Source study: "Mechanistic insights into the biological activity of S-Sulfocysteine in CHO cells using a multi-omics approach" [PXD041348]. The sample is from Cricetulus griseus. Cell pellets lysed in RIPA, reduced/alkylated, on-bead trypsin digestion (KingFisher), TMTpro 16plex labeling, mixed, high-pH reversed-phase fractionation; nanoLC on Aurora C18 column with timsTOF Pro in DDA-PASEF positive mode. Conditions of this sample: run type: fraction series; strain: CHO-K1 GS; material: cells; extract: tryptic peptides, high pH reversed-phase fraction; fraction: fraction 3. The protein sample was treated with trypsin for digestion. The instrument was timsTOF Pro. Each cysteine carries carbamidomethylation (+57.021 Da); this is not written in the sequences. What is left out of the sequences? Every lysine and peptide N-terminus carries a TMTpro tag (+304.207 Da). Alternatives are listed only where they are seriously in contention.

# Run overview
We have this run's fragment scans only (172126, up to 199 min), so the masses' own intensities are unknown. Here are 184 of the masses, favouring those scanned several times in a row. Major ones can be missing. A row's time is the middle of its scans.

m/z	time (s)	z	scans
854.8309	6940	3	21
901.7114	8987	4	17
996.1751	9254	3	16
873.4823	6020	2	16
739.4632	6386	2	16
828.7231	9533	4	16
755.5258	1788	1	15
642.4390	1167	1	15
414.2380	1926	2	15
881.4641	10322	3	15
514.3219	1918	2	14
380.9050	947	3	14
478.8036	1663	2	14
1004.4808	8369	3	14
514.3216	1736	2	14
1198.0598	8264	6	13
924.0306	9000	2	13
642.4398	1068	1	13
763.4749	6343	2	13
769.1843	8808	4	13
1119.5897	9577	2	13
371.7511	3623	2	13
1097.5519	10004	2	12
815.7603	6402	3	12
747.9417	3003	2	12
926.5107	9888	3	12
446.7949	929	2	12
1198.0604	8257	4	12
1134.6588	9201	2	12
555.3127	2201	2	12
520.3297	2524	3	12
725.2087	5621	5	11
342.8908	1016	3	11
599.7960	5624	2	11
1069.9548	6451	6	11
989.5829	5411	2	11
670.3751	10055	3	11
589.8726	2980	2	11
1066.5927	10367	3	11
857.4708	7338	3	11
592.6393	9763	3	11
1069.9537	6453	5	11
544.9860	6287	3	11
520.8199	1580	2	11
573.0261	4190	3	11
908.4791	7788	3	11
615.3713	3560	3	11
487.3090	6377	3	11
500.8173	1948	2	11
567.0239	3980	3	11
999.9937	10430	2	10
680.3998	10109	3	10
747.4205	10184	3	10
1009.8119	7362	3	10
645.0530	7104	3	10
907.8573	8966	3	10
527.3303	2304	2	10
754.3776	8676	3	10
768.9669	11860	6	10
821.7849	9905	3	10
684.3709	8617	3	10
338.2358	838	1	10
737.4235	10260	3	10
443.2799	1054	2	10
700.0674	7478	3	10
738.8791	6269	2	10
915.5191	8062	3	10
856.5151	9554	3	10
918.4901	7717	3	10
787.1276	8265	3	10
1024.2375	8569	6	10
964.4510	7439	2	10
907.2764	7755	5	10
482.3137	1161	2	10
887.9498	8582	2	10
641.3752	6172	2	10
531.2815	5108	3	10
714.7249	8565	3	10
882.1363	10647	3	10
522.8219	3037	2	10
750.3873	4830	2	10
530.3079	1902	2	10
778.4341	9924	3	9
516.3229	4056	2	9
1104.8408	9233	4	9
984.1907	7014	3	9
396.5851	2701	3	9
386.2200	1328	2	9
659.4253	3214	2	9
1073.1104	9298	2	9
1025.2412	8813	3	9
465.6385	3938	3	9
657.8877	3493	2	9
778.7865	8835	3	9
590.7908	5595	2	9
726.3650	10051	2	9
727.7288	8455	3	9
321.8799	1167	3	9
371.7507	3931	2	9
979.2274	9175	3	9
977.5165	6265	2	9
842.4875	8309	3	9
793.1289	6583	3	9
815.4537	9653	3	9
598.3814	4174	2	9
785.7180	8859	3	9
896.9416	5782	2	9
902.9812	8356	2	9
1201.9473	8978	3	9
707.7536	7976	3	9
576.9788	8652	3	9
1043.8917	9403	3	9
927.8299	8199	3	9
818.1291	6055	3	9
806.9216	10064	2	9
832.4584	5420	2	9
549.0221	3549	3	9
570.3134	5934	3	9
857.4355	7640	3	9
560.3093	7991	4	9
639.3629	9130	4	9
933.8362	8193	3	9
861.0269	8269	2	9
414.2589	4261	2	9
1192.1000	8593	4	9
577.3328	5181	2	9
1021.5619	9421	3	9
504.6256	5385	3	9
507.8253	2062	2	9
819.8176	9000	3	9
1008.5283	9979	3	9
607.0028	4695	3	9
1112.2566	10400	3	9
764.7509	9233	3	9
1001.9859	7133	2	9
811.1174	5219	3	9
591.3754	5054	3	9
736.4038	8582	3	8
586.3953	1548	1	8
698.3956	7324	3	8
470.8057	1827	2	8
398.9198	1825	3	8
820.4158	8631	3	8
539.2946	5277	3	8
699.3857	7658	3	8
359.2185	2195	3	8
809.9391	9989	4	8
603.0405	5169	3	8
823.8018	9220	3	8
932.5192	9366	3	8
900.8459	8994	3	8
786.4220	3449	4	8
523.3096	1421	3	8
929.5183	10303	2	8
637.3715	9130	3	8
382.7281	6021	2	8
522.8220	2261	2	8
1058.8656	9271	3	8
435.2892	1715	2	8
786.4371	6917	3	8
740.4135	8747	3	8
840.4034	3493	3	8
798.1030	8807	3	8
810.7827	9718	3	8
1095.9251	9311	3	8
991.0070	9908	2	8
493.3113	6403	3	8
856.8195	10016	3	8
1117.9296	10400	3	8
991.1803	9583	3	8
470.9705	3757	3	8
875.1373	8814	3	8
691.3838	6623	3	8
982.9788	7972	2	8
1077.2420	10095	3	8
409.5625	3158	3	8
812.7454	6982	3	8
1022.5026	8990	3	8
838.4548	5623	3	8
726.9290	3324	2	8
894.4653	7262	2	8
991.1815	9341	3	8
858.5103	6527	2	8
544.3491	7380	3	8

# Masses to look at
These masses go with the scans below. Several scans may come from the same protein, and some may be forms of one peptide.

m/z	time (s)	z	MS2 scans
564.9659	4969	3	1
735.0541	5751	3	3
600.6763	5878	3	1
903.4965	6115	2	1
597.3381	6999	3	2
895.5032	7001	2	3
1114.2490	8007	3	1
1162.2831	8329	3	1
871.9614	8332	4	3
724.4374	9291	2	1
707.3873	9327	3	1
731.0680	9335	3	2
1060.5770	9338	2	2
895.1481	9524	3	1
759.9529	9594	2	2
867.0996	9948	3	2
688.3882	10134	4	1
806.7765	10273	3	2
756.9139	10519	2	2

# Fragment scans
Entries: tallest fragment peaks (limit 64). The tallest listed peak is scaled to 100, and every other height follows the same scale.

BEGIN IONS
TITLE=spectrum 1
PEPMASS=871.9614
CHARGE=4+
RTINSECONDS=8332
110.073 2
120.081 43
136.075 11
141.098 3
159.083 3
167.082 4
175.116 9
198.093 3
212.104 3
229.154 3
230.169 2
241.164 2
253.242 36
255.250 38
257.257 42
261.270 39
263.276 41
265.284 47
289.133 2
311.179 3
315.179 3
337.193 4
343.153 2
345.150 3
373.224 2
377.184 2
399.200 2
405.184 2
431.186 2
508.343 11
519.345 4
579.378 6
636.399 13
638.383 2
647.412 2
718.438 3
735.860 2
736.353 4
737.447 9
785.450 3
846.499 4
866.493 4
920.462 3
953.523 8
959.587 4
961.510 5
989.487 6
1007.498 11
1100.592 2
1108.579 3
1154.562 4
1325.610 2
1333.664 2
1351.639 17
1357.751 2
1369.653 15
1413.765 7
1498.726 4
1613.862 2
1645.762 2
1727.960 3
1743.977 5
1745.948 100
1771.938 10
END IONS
Peptide: LTQAQIFEYSDIPNFPQSTVQGHAGK (85%); else another sequence or form (15%)
Explained peaks:
* 508.343 = y2
* 579.378 = y3
* 1413.765 = y11
* 1771.938 = y14
* 989.487 = y24^3+
* 519.345 = b2
* 647.412 = b3
* 718.438 = b4
* 846.499 = b5
* 959.587 = b6
* 110.073 = imm(H)
* 120.081 = imm(F)
* 136.075 = imm(Y)

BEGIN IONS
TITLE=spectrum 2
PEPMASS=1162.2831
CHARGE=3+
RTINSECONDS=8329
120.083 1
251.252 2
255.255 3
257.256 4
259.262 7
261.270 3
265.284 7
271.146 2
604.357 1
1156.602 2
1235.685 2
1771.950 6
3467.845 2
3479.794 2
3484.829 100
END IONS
Peptide: LTQAQIFEYSDIPNFPQSTVQGHAGK (60%); else another sequence or form (40%)
Explained peaks:
* 1771.950 = y14
* 1235.685 = b8
* 1156.602 = parent-NH3^3+
* 3484.829 = parent
* 120.083 = imm(F)

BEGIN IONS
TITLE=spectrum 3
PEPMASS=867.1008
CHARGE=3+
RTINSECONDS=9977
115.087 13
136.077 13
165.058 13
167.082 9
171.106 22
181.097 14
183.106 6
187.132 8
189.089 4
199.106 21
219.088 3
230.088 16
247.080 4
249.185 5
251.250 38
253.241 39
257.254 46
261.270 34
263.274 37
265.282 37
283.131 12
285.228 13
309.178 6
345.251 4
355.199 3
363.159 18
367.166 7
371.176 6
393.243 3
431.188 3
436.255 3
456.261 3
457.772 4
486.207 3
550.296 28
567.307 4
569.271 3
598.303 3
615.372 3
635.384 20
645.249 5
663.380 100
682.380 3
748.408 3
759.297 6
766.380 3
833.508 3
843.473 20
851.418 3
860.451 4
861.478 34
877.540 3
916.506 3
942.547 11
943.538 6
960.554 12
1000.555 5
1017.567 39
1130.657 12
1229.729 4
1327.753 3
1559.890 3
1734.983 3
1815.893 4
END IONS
Peptide: MNIPTVGIVDTNCNPCLITY (99%)
Explained peaks:
* 283.131 = y2
* 766.380 = y6
* 436.255 = b1
* 550.296 = b2
* 663.380 = b3
* 861.478 = b5
* 960.554 = b6
* 1017.567 = b7
* 1130.657 = b8
* 1229.729 = b9
* 843.473 = b5-H2O
* 942.547 = b6-H2O
* 943.538 = b6-NH3
* 1000.555 = b7-NH3
* 1815.893 = b14-H2O
* 635.384 = a3
* 355.199 = int(PTVG)
* 371.176 = int(PCL)
* 136.077 = imm(Y)

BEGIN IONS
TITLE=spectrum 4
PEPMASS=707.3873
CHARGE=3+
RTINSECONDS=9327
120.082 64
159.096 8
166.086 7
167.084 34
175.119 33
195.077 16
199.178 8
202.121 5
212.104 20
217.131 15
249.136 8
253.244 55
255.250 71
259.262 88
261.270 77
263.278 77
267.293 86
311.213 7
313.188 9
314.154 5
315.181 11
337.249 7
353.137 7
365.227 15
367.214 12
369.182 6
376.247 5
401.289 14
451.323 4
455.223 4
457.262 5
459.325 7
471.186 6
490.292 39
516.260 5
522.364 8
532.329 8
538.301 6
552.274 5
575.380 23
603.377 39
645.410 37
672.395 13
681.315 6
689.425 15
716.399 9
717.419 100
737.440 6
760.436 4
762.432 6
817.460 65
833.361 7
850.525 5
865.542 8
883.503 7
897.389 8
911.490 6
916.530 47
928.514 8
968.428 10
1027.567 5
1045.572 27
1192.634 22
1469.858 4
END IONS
Peptide: AGGLNPNFEVGDIMLIR (99%)
Explained peaks:
* 175.119 = y1
* 401.289 = y3
* 532.329 = y4
* 645.410 = y5
* 760.436 = y6
* 817.460 = y7
* 916.530 = y8
* 1045.572 = y9
* 1192.634 = y10
* 376.247 = b1
* 490.292 = b3
* 603.377 = b4
* 717.419 = b5
* 928.514 = b7
* 1027.567 = y9-H2O
* 911.490 = b7-NH3
* 575.380 = a4
* 689.425 = a5
* 120.082 = imm(F)

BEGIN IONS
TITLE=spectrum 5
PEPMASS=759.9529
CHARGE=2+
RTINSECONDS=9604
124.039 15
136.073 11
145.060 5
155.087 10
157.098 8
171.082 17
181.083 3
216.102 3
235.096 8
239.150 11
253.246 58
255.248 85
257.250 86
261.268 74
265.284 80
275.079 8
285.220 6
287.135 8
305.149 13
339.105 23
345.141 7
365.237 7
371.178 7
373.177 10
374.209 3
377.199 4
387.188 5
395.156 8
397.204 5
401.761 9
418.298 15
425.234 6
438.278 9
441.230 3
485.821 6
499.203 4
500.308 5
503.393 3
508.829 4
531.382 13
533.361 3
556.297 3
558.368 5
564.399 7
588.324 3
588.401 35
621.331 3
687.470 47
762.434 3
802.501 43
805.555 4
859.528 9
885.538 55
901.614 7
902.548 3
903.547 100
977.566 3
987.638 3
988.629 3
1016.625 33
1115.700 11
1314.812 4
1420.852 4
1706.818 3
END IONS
Peptide: LLGVDTLVVTNA (99%)
Explained peaks:
* 305.149 = y3
* 418.298 = b1
* 531.382 = b2
* 588.401 = b3
* 687.470 = b4
* 802.501 = b5
* 903.547 = b6
* 1016.625 = b7
* 1115.700 = b8
* 287.135 = y3-H2O
* 387.188 = y4-NH3
* 885.538 = b6-H2O
* 503.393 = a2
* 988.629 = a7

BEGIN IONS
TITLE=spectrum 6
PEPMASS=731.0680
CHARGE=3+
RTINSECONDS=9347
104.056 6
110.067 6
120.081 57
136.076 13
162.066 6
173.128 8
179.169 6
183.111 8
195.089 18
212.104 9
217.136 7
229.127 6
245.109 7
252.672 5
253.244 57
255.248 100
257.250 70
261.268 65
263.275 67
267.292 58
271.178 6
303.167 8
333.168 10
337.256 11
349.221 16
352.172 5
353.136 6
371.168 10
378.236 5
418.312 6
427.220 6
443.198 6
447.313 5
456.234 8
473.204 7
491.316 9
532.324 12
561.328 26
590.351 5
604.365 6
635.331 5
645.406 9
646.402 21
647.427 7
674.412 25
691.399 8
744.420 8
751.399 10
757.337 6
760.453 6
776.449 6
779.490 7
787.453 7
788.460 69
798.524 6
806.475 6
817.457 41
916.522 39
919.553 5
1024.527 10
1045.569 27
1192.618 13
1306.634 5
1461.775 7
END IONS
Relative to scan 4, the neutral mass is about 71.04 Da heavier. Recurring here: that scan's y4, y5, y7, y8, y9 and y10. Moved by the same mass: scan 4's b3 to 561.328 (b4 here), b4 to 674.412 (b5 here), b5 to 788.460 (b6 here).
Peptide: AAGGLNPNFEVGDIMLIR (99%)
Explained peaks:
* 532.324 = y4
* 645.406 = y5
* 817.457 = y7
* 916.522 = y8
* 1045.569 = y9
* 1192.618 = y10
* 561.328 = b4
* 674.412 = b5
* 788.460 = b6
* 271.178 = y2-NH3
* 120.081 = imm(F)

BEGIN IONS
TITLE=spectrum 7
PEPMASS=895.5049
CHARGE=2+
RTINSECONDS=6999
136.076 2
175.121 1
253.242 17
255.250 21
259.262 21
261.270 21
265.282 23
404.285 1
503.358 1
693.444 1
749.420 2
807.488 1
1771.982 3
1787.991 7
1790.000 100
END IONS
Peptide: VVMDYANLEK (90%)
Explained peaks:
* 693.444 = y3
* 807.488 = y4
* 404.285 = b1
* 503.358 = b2
* 749.420 = b4
* 1790.000 = parent
* 136.076 = imm(Y)

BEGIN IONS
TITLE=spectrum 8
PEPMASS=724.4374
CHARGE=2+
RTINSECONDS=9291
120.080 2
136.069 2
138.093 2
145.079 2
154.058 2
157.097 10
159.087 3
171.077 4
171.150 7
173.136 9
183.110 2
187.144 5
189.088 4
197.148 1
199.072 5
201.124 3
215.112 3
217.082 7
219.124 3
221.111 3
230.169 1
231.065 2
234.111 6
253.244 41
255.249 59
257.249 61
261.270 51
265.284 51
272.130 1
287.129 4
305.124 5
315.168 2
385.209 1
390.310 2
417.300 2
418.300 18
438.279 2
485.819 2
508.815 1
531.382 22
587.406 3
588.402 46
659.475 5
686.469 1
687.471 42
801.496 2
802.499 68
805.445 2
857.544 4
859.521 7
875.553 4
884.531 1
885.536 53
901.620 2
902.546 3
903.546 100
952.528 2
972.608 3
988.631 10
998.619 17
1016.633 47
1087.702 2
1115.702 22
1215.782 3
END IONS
Compared with scan 5, the neutral mass is about 71.03 Da lighter. The peaks in common include that scan's b1, b2, b3, b4, b5, b6, b7 and b8. Shifted by that mass: that scan's y3 to 234.111 (y2 here).
Peptide: LLGVDTLVVTN (99%)
Explained peaks:
* 234.111 = y2
* 418.300 = b1
* 531.382 = b2
* 588.402 = b3
* 687.471 = b4
* 802.499 = b5
* 903.546 = b6
* 1016.633 = b7
* 1115.702 = b8
* 217.082 = y2-NH3
* 315.168 = y3-H2O
* 885.536 = b6-H2O
* 998.619 = b7-H2O
* 390.310 = a1
* 659.475 = a4
* 875.553 = a6
* 988.631 = a7
* 1087.702 = a8
* 157.097 = int(GV)
* 201.124 = int(VT)
* 385.209 = int(LGVD)

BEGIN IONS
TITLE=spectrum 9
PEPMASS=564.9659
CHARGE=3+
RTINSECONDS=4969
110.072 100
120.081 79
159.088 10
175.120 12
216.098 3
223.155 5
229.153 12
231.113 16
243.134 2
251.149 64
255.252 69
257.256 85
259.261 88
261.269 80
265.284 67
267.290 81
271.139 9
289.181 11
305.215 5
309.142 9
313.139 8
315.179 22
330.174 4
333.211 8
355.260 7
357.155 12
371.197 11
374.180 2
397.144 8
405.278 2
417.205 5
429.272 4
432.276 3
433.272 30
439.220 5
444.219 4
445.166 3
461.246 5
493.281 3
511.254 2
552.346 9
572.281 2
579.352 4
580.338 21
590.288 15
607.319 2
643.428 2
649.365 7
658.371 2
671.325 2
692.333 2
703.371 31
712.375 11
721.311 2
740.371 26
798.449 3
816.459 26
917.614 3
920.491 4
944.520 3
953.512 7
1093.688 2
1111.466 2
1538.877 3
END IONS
Peptide: QFCHLIENTAR (99%)
Explained peaks:
* 175.120 = y1
* 461.246 = y4
* 590.288 = y5
* 703.371 = y6
* 816.459 = y7
* 953.512 = y8
* 433.272 = b1
* 580.338 = b2
* 740.371 = b3
* 439.220 = b4^2+
* 330.174 = y3-NH3
* 444.219 = y4-NH3
* 572.281 = y5-H2O
* 798.449 = y7-H2O
* 405.278 = a1
* 552.346 = a2
* 712.375 = a3
* 445.166 = int(FCH)
* 110.072 = imm(H)
* 120.081 = imm(F)
* 305.215 = whole tag

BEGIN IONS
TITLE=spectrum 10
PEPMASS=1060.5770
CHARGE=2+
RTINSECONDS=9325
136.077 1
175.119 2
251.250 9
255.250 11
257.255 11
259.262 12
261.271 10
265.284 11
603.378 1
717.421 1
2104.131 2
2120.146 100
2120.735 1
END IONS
The same neutral mass as scan 4, at another charge and at about the same time. Recurring here: scan 4's b4, b5 and y1.
Peptide: AGGLNPNFEVGDIMLIR (60%); else another sequence or form (40%)
Explained peaks:
* 175.119 = y1
* 603.378 = b4
* 717.421 = b5
* 2120.146 = parent

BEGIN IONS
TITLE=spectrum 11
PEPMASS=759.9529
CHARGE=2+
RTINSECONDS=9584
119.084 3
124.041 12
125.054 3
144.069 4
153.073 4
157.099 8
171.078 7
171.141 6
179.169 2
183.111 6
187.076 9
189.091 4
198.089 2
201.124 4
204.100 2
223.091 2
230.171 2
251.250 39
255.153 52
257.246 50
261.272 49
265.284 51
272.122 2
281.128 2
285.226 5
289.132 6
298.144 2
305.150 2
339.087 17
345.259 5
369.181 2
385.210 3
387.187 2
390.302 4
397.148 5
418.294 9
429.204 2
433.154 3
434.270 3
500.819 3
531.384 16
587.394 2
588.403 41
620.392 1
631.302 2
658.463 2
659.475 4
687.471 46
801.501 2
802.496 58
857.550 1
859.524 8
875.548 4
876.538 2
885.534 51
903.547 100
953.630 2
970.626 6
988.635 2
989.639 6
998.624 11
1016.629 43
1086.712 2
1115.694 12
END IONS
The same precursor as scan 5 and at about the same time. The peaks in common include scan 5's b2, b3, b4, b5, b6, b7, b8 and y3.
Peptide: LLGVDTLVVTNA (99%)
Explained peaks:
* 204.100 = y2
* 305.150 = y3
* 418.294 = b1
* 531.384 = b2
* 588.403 = b3
* 687.471 = b4
* 802.496 = b5
* 903.547 = b6
* 1016.629 = b7
* 1115.694 = b8
* 387.187 = y4-NH3
* 885.534 = b6-H2O
* 998.624 = b7-H2O
* 390.302 = a1
* 659.475 = a4
* 875.548 = a6
* 988.635 = a7
* 183.111 = int(VT-H2O)
* 201.124 = int(VT)
* 272.122 = int(GVD)
* 385.210 = int(LGVD)

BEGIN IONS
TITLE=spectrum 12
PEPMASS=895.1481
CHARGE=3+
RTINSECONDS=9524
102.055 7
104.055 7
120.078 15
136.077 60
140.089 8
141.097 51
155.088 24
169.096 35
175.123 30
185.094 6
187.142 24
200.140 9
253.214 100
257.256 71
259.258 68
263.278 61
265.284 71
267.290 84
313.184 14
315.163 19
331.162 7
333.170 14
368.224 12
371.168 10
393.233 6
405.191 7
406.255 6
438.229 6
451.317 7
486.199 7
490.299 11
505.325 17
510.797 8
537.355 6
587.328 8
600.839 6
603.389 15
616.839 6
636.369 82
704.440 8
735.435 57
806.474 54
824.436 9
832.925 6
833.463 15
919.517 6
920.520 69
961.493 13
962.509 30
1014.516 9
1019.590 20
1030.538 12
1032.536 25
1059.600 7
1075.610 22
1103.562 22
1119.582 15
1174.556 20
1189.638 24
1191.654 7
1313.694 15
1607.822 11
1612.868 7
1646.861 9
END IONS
Peptide: TVMVANVGPASYNIEETLTTLR (99%)
Explained peaks:
* 490.299 = y4
* 603.389 = y5
* 704.440 = y6
* 833.463 = y7
* 962.509 = y8
* 1075.610 = y9
* 1189.638 = y10
* 1607.822 = y14
* 832.925 = y15^2+
* 406.255 = b1
* 505.325 = b2
* 636.369 = b3
* 735.435 = b4
* 806.474 = b5
* 920.520 = b6
* 1019.590 = b7
* 1646.861 = y15-H2O
* 1059.600 = b8-NH3
* 102.055 = imm(E)
* 104.055 = imm(M)
* 136.077 = imm(Y)

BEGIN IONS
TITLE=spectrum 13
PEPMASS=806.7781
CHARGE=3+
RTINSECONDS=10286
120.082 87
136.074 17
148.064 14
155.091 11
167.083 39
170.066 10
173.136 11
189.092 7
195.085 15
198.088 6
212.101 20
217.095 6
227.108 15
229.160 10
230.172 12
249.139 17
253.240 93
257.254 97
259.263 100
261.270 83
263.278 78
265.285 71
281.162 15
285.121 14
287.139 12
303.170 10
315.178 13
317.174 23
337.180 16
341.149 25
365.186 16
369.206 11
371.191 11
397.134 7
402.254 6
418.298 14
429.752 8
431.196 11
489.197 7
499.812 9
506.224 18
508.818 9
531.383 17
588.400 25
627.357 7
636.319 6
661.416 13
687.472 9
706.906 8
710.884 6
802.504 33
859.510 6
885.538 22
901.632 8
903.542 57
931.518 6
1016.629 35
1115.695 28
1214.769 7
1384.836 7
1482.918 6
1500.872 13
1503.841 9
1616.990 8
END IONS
Against scan 5, the neutral mass is about 899.42 Da heavier. Shared peaks include that scan's b1, b2, b3, b4, b5, b6, b7 and b8.
Peptide: LLGVDTLVVTNAAGGLNPNFE (99%)
Explained peaks:
* 506.224 = y4
* 418.298 = b1
* 531.383 = b2
* 588.400 = b3
* 687.472 = b4
* 802.504 = b5
* 903.542 = b6
* 1016.629 = b7
* 1115.695 = b8
* 1214.769 = b9
* 489.197 = y4-NH3
* 885.538 = b6-H2O
* 120.082 = imm(F)

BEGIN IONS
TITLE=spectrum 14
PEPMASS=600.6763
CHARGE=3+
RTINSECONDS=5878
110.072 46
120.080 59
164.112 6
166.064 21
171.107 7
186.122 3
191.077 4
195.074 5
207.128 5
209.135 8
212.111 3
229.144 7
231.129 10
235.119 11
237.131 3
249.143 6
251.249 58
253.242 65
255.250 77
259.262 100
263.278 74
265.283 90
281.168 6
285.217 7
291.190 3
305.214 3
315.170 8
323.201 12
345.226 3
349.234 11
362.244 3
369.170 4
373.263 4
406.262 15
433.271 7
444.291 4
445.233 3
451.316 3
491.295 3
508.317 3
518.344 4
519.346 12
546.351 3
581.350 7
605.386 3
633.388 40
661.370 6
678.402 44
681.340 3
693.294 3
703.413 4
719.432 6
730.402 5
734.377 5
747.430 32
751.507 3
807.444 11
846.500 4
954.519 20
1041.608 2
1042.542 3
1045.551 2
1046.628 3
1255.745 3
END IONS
Peptide: TLNNVFEPHVAVR (99%)
Explained peaks:
* 345.226 = y3
* 444.291 = y4
* 581.350 = y5
* 678.402 = y6
* 807.444 = y7
* 954.519 = y8
* 406.262 = b1
* 519.346 = b2
* 633.388 = b3
* 747.430 = b4
* 846.500 = b5
* 661.370 = y6-NH3
* 730.402 = b4-NH3
* 719.432 = a4
* 110.072 = imm(H)
* 120.080 = imm(F)
* 305.214 = whole tag

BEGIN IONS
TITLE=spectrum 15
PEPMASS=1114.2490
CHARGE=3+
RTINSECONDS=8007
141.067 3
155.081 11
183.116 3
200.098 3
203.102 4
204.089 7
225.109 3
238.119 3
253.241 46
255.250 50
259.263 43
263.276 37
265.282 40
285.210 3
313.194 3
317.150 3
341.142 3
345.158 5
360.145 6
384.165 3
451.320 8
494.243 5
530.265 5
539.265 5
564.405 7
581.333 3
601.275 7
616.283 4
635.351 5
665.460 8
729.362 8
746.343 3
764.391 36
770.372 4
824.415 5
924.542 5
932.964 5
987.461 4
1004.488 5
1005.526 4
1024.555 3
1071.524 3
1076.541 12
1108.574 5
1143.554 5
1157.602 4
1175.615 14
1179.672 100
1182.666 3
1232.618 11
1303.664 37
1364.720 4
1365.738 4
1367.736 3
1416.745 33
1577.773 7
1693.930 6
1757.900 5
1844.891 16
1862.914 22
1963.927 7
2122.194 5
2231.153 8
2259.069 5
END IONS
Peptide: AQMEPGSAVGALCAQSIGEPGTQMTLK (99%)
Explained peaks:
* 451.320 = y1
* 564.405 = y2
* 665.460 = y3
* 924.542 = y5
* 1179.672 = y8
* 1365.738 = y10
* 1693.930 = y13
* 635.351 = b3
* 764.391 = b4
* 1076.541 = b8
* 1175.615 = b9
* 1232.618 = b10
* 1303.664 = b11
* 1416.745 = b12
* 1862.914 = b16
* 2259.069 = b20
* 581.333 = y8-H2O^2+
* 1157.602 = b9-H2O
* 1844.891 = b16-H2O
* 1108.574 = parent-NH3^3+
* 155.081 = int(PG)
* 345.158 = int(ALC)

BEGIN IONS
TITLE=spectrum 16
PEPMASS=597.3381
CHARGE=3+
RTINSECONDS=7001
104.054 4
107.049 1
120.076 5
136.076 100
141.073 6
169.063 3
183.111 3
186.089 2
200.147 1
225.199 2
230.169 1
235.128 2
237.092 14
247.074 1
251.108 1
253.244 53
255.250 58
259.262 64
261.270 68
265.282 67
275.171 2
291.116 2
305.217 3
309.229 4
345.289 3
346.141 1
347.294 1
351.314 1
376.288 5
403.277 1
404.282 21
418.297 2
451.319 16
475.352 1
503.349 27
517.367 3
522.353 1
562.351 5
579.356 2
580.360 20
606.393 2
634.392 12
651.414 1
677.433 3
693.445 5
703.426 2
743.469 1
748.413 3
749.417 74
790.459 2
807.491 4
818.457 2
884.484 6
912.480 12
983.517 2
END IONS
The same neutral mass as scan 7, at another charge and at about the same time. The peaks in common include that scan's b1, b2, b4, y3 and y4.
Peptide: VVMDYANLEK (99%)
Explained peaks:
* 451.319 = y1
* 580.360 = y2
* 693.445 = y3
* 807.491 = y4
* 404.282 = b1
* 503.349 = b2
* 634.392 = b3
* 749.417 = b4
* 912.480 = b5
* 983.517 = b6
* 562.351 = y2-H2O
* 790.459 = y4-NH3
* 376.288 = a1
* 475.352 = a2
* 606.393 = a3
* 884.484 = a5
* 186.089 = int(AN)
* 247.074 = int(MD)
* 346.141 = int(VMD)
* 104.054 = imm(M)
* 136.076 = imm(Y)

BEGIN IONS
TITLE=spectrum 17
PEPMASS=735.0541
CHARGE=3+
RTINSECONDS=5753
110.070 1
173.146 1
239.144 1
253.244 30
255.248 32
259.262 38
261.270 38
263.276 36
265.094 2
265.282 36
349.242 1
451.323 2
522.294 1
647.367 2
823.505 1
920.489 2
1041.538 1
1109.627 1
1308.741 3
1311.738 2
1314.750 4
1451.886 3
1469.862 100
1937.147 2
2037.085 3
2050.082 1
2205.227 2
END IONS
Peptide: unassigned

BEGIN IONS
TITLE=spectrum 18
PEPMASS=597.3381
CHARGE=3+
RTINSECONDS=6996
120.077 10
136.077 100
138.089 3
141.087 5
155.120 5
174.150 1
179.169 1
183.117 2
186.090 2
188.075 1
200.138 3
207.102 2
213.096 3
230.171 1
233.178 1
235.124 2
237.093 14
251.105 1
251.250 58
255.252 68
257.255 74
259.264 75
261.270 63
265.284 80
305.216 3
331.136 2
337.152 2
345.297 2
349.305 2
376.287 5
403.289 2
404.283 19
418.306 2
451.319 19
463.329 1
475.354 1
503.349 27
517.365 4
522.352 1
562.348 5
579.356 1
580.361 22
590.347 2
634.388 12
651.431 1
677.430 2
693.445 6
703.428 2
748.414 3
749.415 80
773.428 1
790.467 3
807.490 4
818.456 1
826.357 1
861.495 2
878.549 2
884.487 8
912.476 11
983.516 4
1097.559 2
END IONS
The same precursor as scan 16 and at about the same time. Recurring here: that scan's b3, b4, b5, b6, y1, y2, y3 and y4.
Peptide: VVMDYANLEK (99%)
Explained peaks:
* 451.319 = y1
* 580.361 = y2
* 693.445 = y3
* 807.490 = y4
* 404.283 = b1
* 503.349 = b2
* 634.388 = b3
* 749.415 = b4
* 912.476 = b5
* 983.516 = b6
* 1097.559 = b7
* 562.348 = y2-H2O
* 790.467 = y4-NH3
* 861.495 = y5-NH3
* 376.287 = a1
* 475.354 = a2
* 884.487 = a5
* 136.077 = imm(Y)
* 305.216 = whole tag

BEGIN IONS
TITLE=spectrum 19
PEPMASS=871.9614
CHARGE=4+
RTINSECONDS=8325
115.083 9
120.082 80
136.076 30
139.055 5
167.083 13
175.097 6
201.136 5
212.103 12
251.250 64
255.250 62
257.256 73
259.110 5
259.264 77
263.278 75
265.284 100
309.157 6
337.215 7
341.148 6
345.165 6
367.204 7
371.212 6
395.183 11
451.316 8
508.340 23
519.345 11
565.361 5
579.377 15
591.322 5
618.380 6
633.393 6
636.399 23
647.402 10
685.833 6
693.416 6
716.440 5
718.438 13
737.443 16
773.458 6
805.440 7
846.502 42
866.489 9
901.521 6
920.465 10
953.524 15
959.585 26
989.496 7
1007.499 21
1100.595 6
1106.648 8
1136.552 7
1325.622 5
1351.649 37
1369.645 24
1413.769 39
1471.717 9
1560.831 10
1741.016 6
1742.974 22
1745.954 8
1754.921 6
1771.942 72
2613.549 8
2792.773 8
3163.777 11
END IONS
Same precursor as scan 1 and at about the same time. Shared peaks include that scan's b4, b5, b6, y2, y3, y11, y14 and y24^3+.
Peptide: LTQAQIFEYSDIPNFPQSTVQGHAGK (99%)
Explained peaks:
* 451.316 = y1
* 508.340 = y2
* 579.377 = y3
* 716.440 = y4
* 773.458 = y5
* 901.521 = y6
* 1413.769 = y11
* 1560.831 = y12
* 1771.942 = y14
* 591.322 = y14^3+
* 989.496 = y24^3+
* 519.345 = b2
* 647.402 = b3
* 718.438 = b4
* 846.502 = b5
* 959.585 = b6
* 1106.648 = b7
* 1754.921 = y14-NH3
* 120.082 = imm(F)
* 136.076 = imm(Y)

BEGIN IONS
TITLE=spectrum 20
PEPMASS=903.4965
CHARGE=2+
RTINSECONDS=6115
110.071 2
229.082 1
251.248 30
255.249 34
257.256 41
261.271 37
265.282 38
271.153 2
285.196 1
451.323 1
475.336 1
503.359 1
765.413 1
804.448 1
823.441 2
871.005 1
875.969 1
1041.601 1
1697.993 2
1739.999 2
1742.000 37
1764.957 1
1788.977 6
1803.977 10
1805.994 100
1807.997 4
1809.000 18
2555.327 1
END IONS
Compared with scan 16, the neutral mass is about 15.99 Da heavier. Recurring here: that scan's b2 and y1. Shifted by that mass: scan 16's b4 to 765.413.
Peptide: VVM(ox)DYANLEK (90%)
Explained peaks:
* 451.323 = y1
* 1041.601 = y6
* 503.359 = b2
* 765.413 = b4
* 1805.994 = parent

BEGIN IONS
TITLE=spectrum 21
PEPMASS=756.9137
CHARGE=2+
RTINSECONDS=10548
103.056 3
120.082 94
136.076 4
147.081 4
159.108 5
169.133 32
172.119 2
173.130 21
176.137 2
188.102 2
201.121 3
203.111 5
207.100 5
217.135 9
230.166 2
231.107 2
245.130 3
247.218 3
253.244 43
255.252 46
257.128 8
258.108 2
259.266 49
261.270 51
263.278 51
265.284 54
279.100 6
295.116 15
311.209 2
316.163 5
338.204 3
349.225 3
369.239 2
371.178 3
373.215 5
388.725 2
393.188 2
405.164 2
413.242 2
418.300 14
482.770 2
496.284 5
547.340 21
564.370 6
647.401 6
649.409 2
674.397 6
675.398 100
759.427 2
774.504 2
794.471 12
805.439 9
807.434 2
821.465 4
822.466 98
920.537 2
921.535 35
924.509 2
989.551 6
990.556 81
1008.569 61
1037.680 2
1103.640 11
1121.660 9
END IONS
Peptide: LEQFVSILME (99%)
Explained peaks:
* 279.100 = y2
* 418.300 = b1
* 547.340 = b2
* 675.398 = b3
* 822.466 = b4
* 921.535 = b5
* 1008.569 = b6
* 1121.660 = b7
* 805.439 = b4-NH3
* 990.556 = b6-H2O
* 1103.640 = b7-H2O
* 647.401 = a3
* 794.471 = a4
* 173.130 = int(SI-CO)
* 201.121 = int(SI)
* 217.135 = int(LM-CO)
* 245.130 = int(LM)
* 258.108 = int(EQ)
* 120.082 = imm(F)

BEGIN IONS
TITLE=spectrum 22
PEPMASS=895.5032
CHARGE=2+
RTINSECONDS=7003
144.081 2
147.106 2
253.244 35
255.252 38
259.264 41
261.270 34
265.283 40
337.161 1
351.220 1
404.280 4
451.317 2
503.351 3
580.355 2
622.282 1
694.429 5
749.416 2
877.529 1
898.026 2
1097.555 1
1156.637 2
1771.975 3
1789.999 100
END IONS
Same neutral mass as scan 16, in a different charge state and at about the same time. The peaks in common include that scan's b1, b2, b4, y1 and y2.
Peptide: VVMDYANLEK (90%)
Explained peaks:
* 451.317 = y1
* 580.355 = y2
* 404.280 = b1
* 503.351 = b2
* 749.416 = b4
* 1097.555 = b7
* 1789.999 = parent

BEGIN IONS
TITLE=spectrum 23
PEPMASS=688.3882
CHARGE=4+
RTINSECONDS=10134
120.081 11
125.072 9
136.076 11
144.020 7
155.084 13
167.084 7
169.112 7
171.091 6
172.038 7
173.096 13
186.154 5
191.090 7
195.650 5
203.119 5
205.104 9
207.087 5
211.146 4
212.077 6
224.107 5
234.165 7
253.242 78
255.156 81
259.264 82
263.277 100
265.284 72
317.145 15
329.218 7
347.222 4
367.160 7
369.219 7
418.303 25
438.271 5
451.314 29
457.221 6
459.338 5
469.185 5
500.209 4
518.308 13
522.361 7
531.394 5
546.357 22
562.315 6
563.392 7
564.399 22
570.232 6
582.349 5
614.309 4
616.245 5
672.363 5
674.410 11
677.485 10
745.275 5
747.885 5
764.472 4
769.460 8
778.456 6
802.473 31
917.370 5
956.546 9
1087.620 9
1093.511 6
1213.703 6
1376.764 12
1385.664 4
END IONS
Peptide: LQQQPGCTAEETLEALILK (90%)
Explained peaks:
* 451.314 = y1
* 564.399 = y2
* 677.485 = y3
* 418.303 = b1
* 546.357 = b2
* 674.410 = b3
* 802.473 = b4
* 956.546 = b6

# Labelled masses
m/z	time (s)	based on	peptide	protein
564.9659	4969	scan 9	QFCHLIENTAR	Mrps2
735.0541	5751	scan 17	no label	-
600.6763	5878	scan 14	TLNNVFEPHVAVR	Mrps2
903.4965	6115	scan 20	VVM(ox)DYANLEK	Pnp
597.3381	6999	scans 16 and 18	VVMDYANLEK	Pnp
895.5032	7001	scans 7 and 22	VVMDYANLEK	Pnp
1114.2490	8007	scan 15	AQMEPGSAVGALCAQSIGEPGTQMTLK	Polr3a
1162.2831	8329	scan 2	LTQAQIFEYSDIPNFPQSTVQGHAGK (uncertain)	Pnp, if the peptide is right
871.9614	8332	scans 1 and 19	LTQAQIFEYSDIPNFPQSTVQGHAGK	Pnp
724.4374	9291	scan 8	LLGVDTLVVTN	Pnp
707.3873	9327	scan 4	AGGLNPNFEVGDIMLIR	Pnp
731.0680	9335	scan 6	AAGGLNPNFEVGDIMLIR	Pnp
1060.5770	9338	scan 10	AGGLNPNFEVGDIMLIR (uncertain)	Pnp, if the peptide is right
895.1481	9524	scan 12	TVMVANVGPASYNIEETLTTLR	Kif3b
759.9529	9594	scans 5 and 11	LLGVDTLVVTNA	Pnp
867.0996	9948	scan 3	MNIPTVGIVDTNCNPCLITY	Mrps2
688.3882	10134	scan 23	LQQQPGCTAEETLEALILK	Polr3a
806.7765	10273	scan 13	LLGVDTLVVTNAAGGLNPNFE	Pnp
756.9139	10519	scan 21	LEQFVSILME	Pnp

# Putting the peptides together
- Scans 1, 4, 5, 6, 7, 8, 11, 13, 16, 18, 19, 20, 21 and 22: 8 peptides of Purine nucleoside phosphorylase (Pnp, A0A061ILE8). These scans cover residues 99-124, 162-190, 302-311 and 328-337 of its 344 residues. Scans 2 and 10 may belong here too.
- Scans 3, 9 and 14: 3 peptides of Small ribosomal subunit protein uS2m (Mrps2, A0A9J7JMF0). These scans cover residues 157-167, 205-217 and 222-241 of its 301 residues.
- Scans 15 and 23: 2 peptides of DNA-directed RNA polymerase subunit (Polr3a, A0A9J7EXD5). These scans cover residues 736-754 and 1025-1051 of its 1390 residues.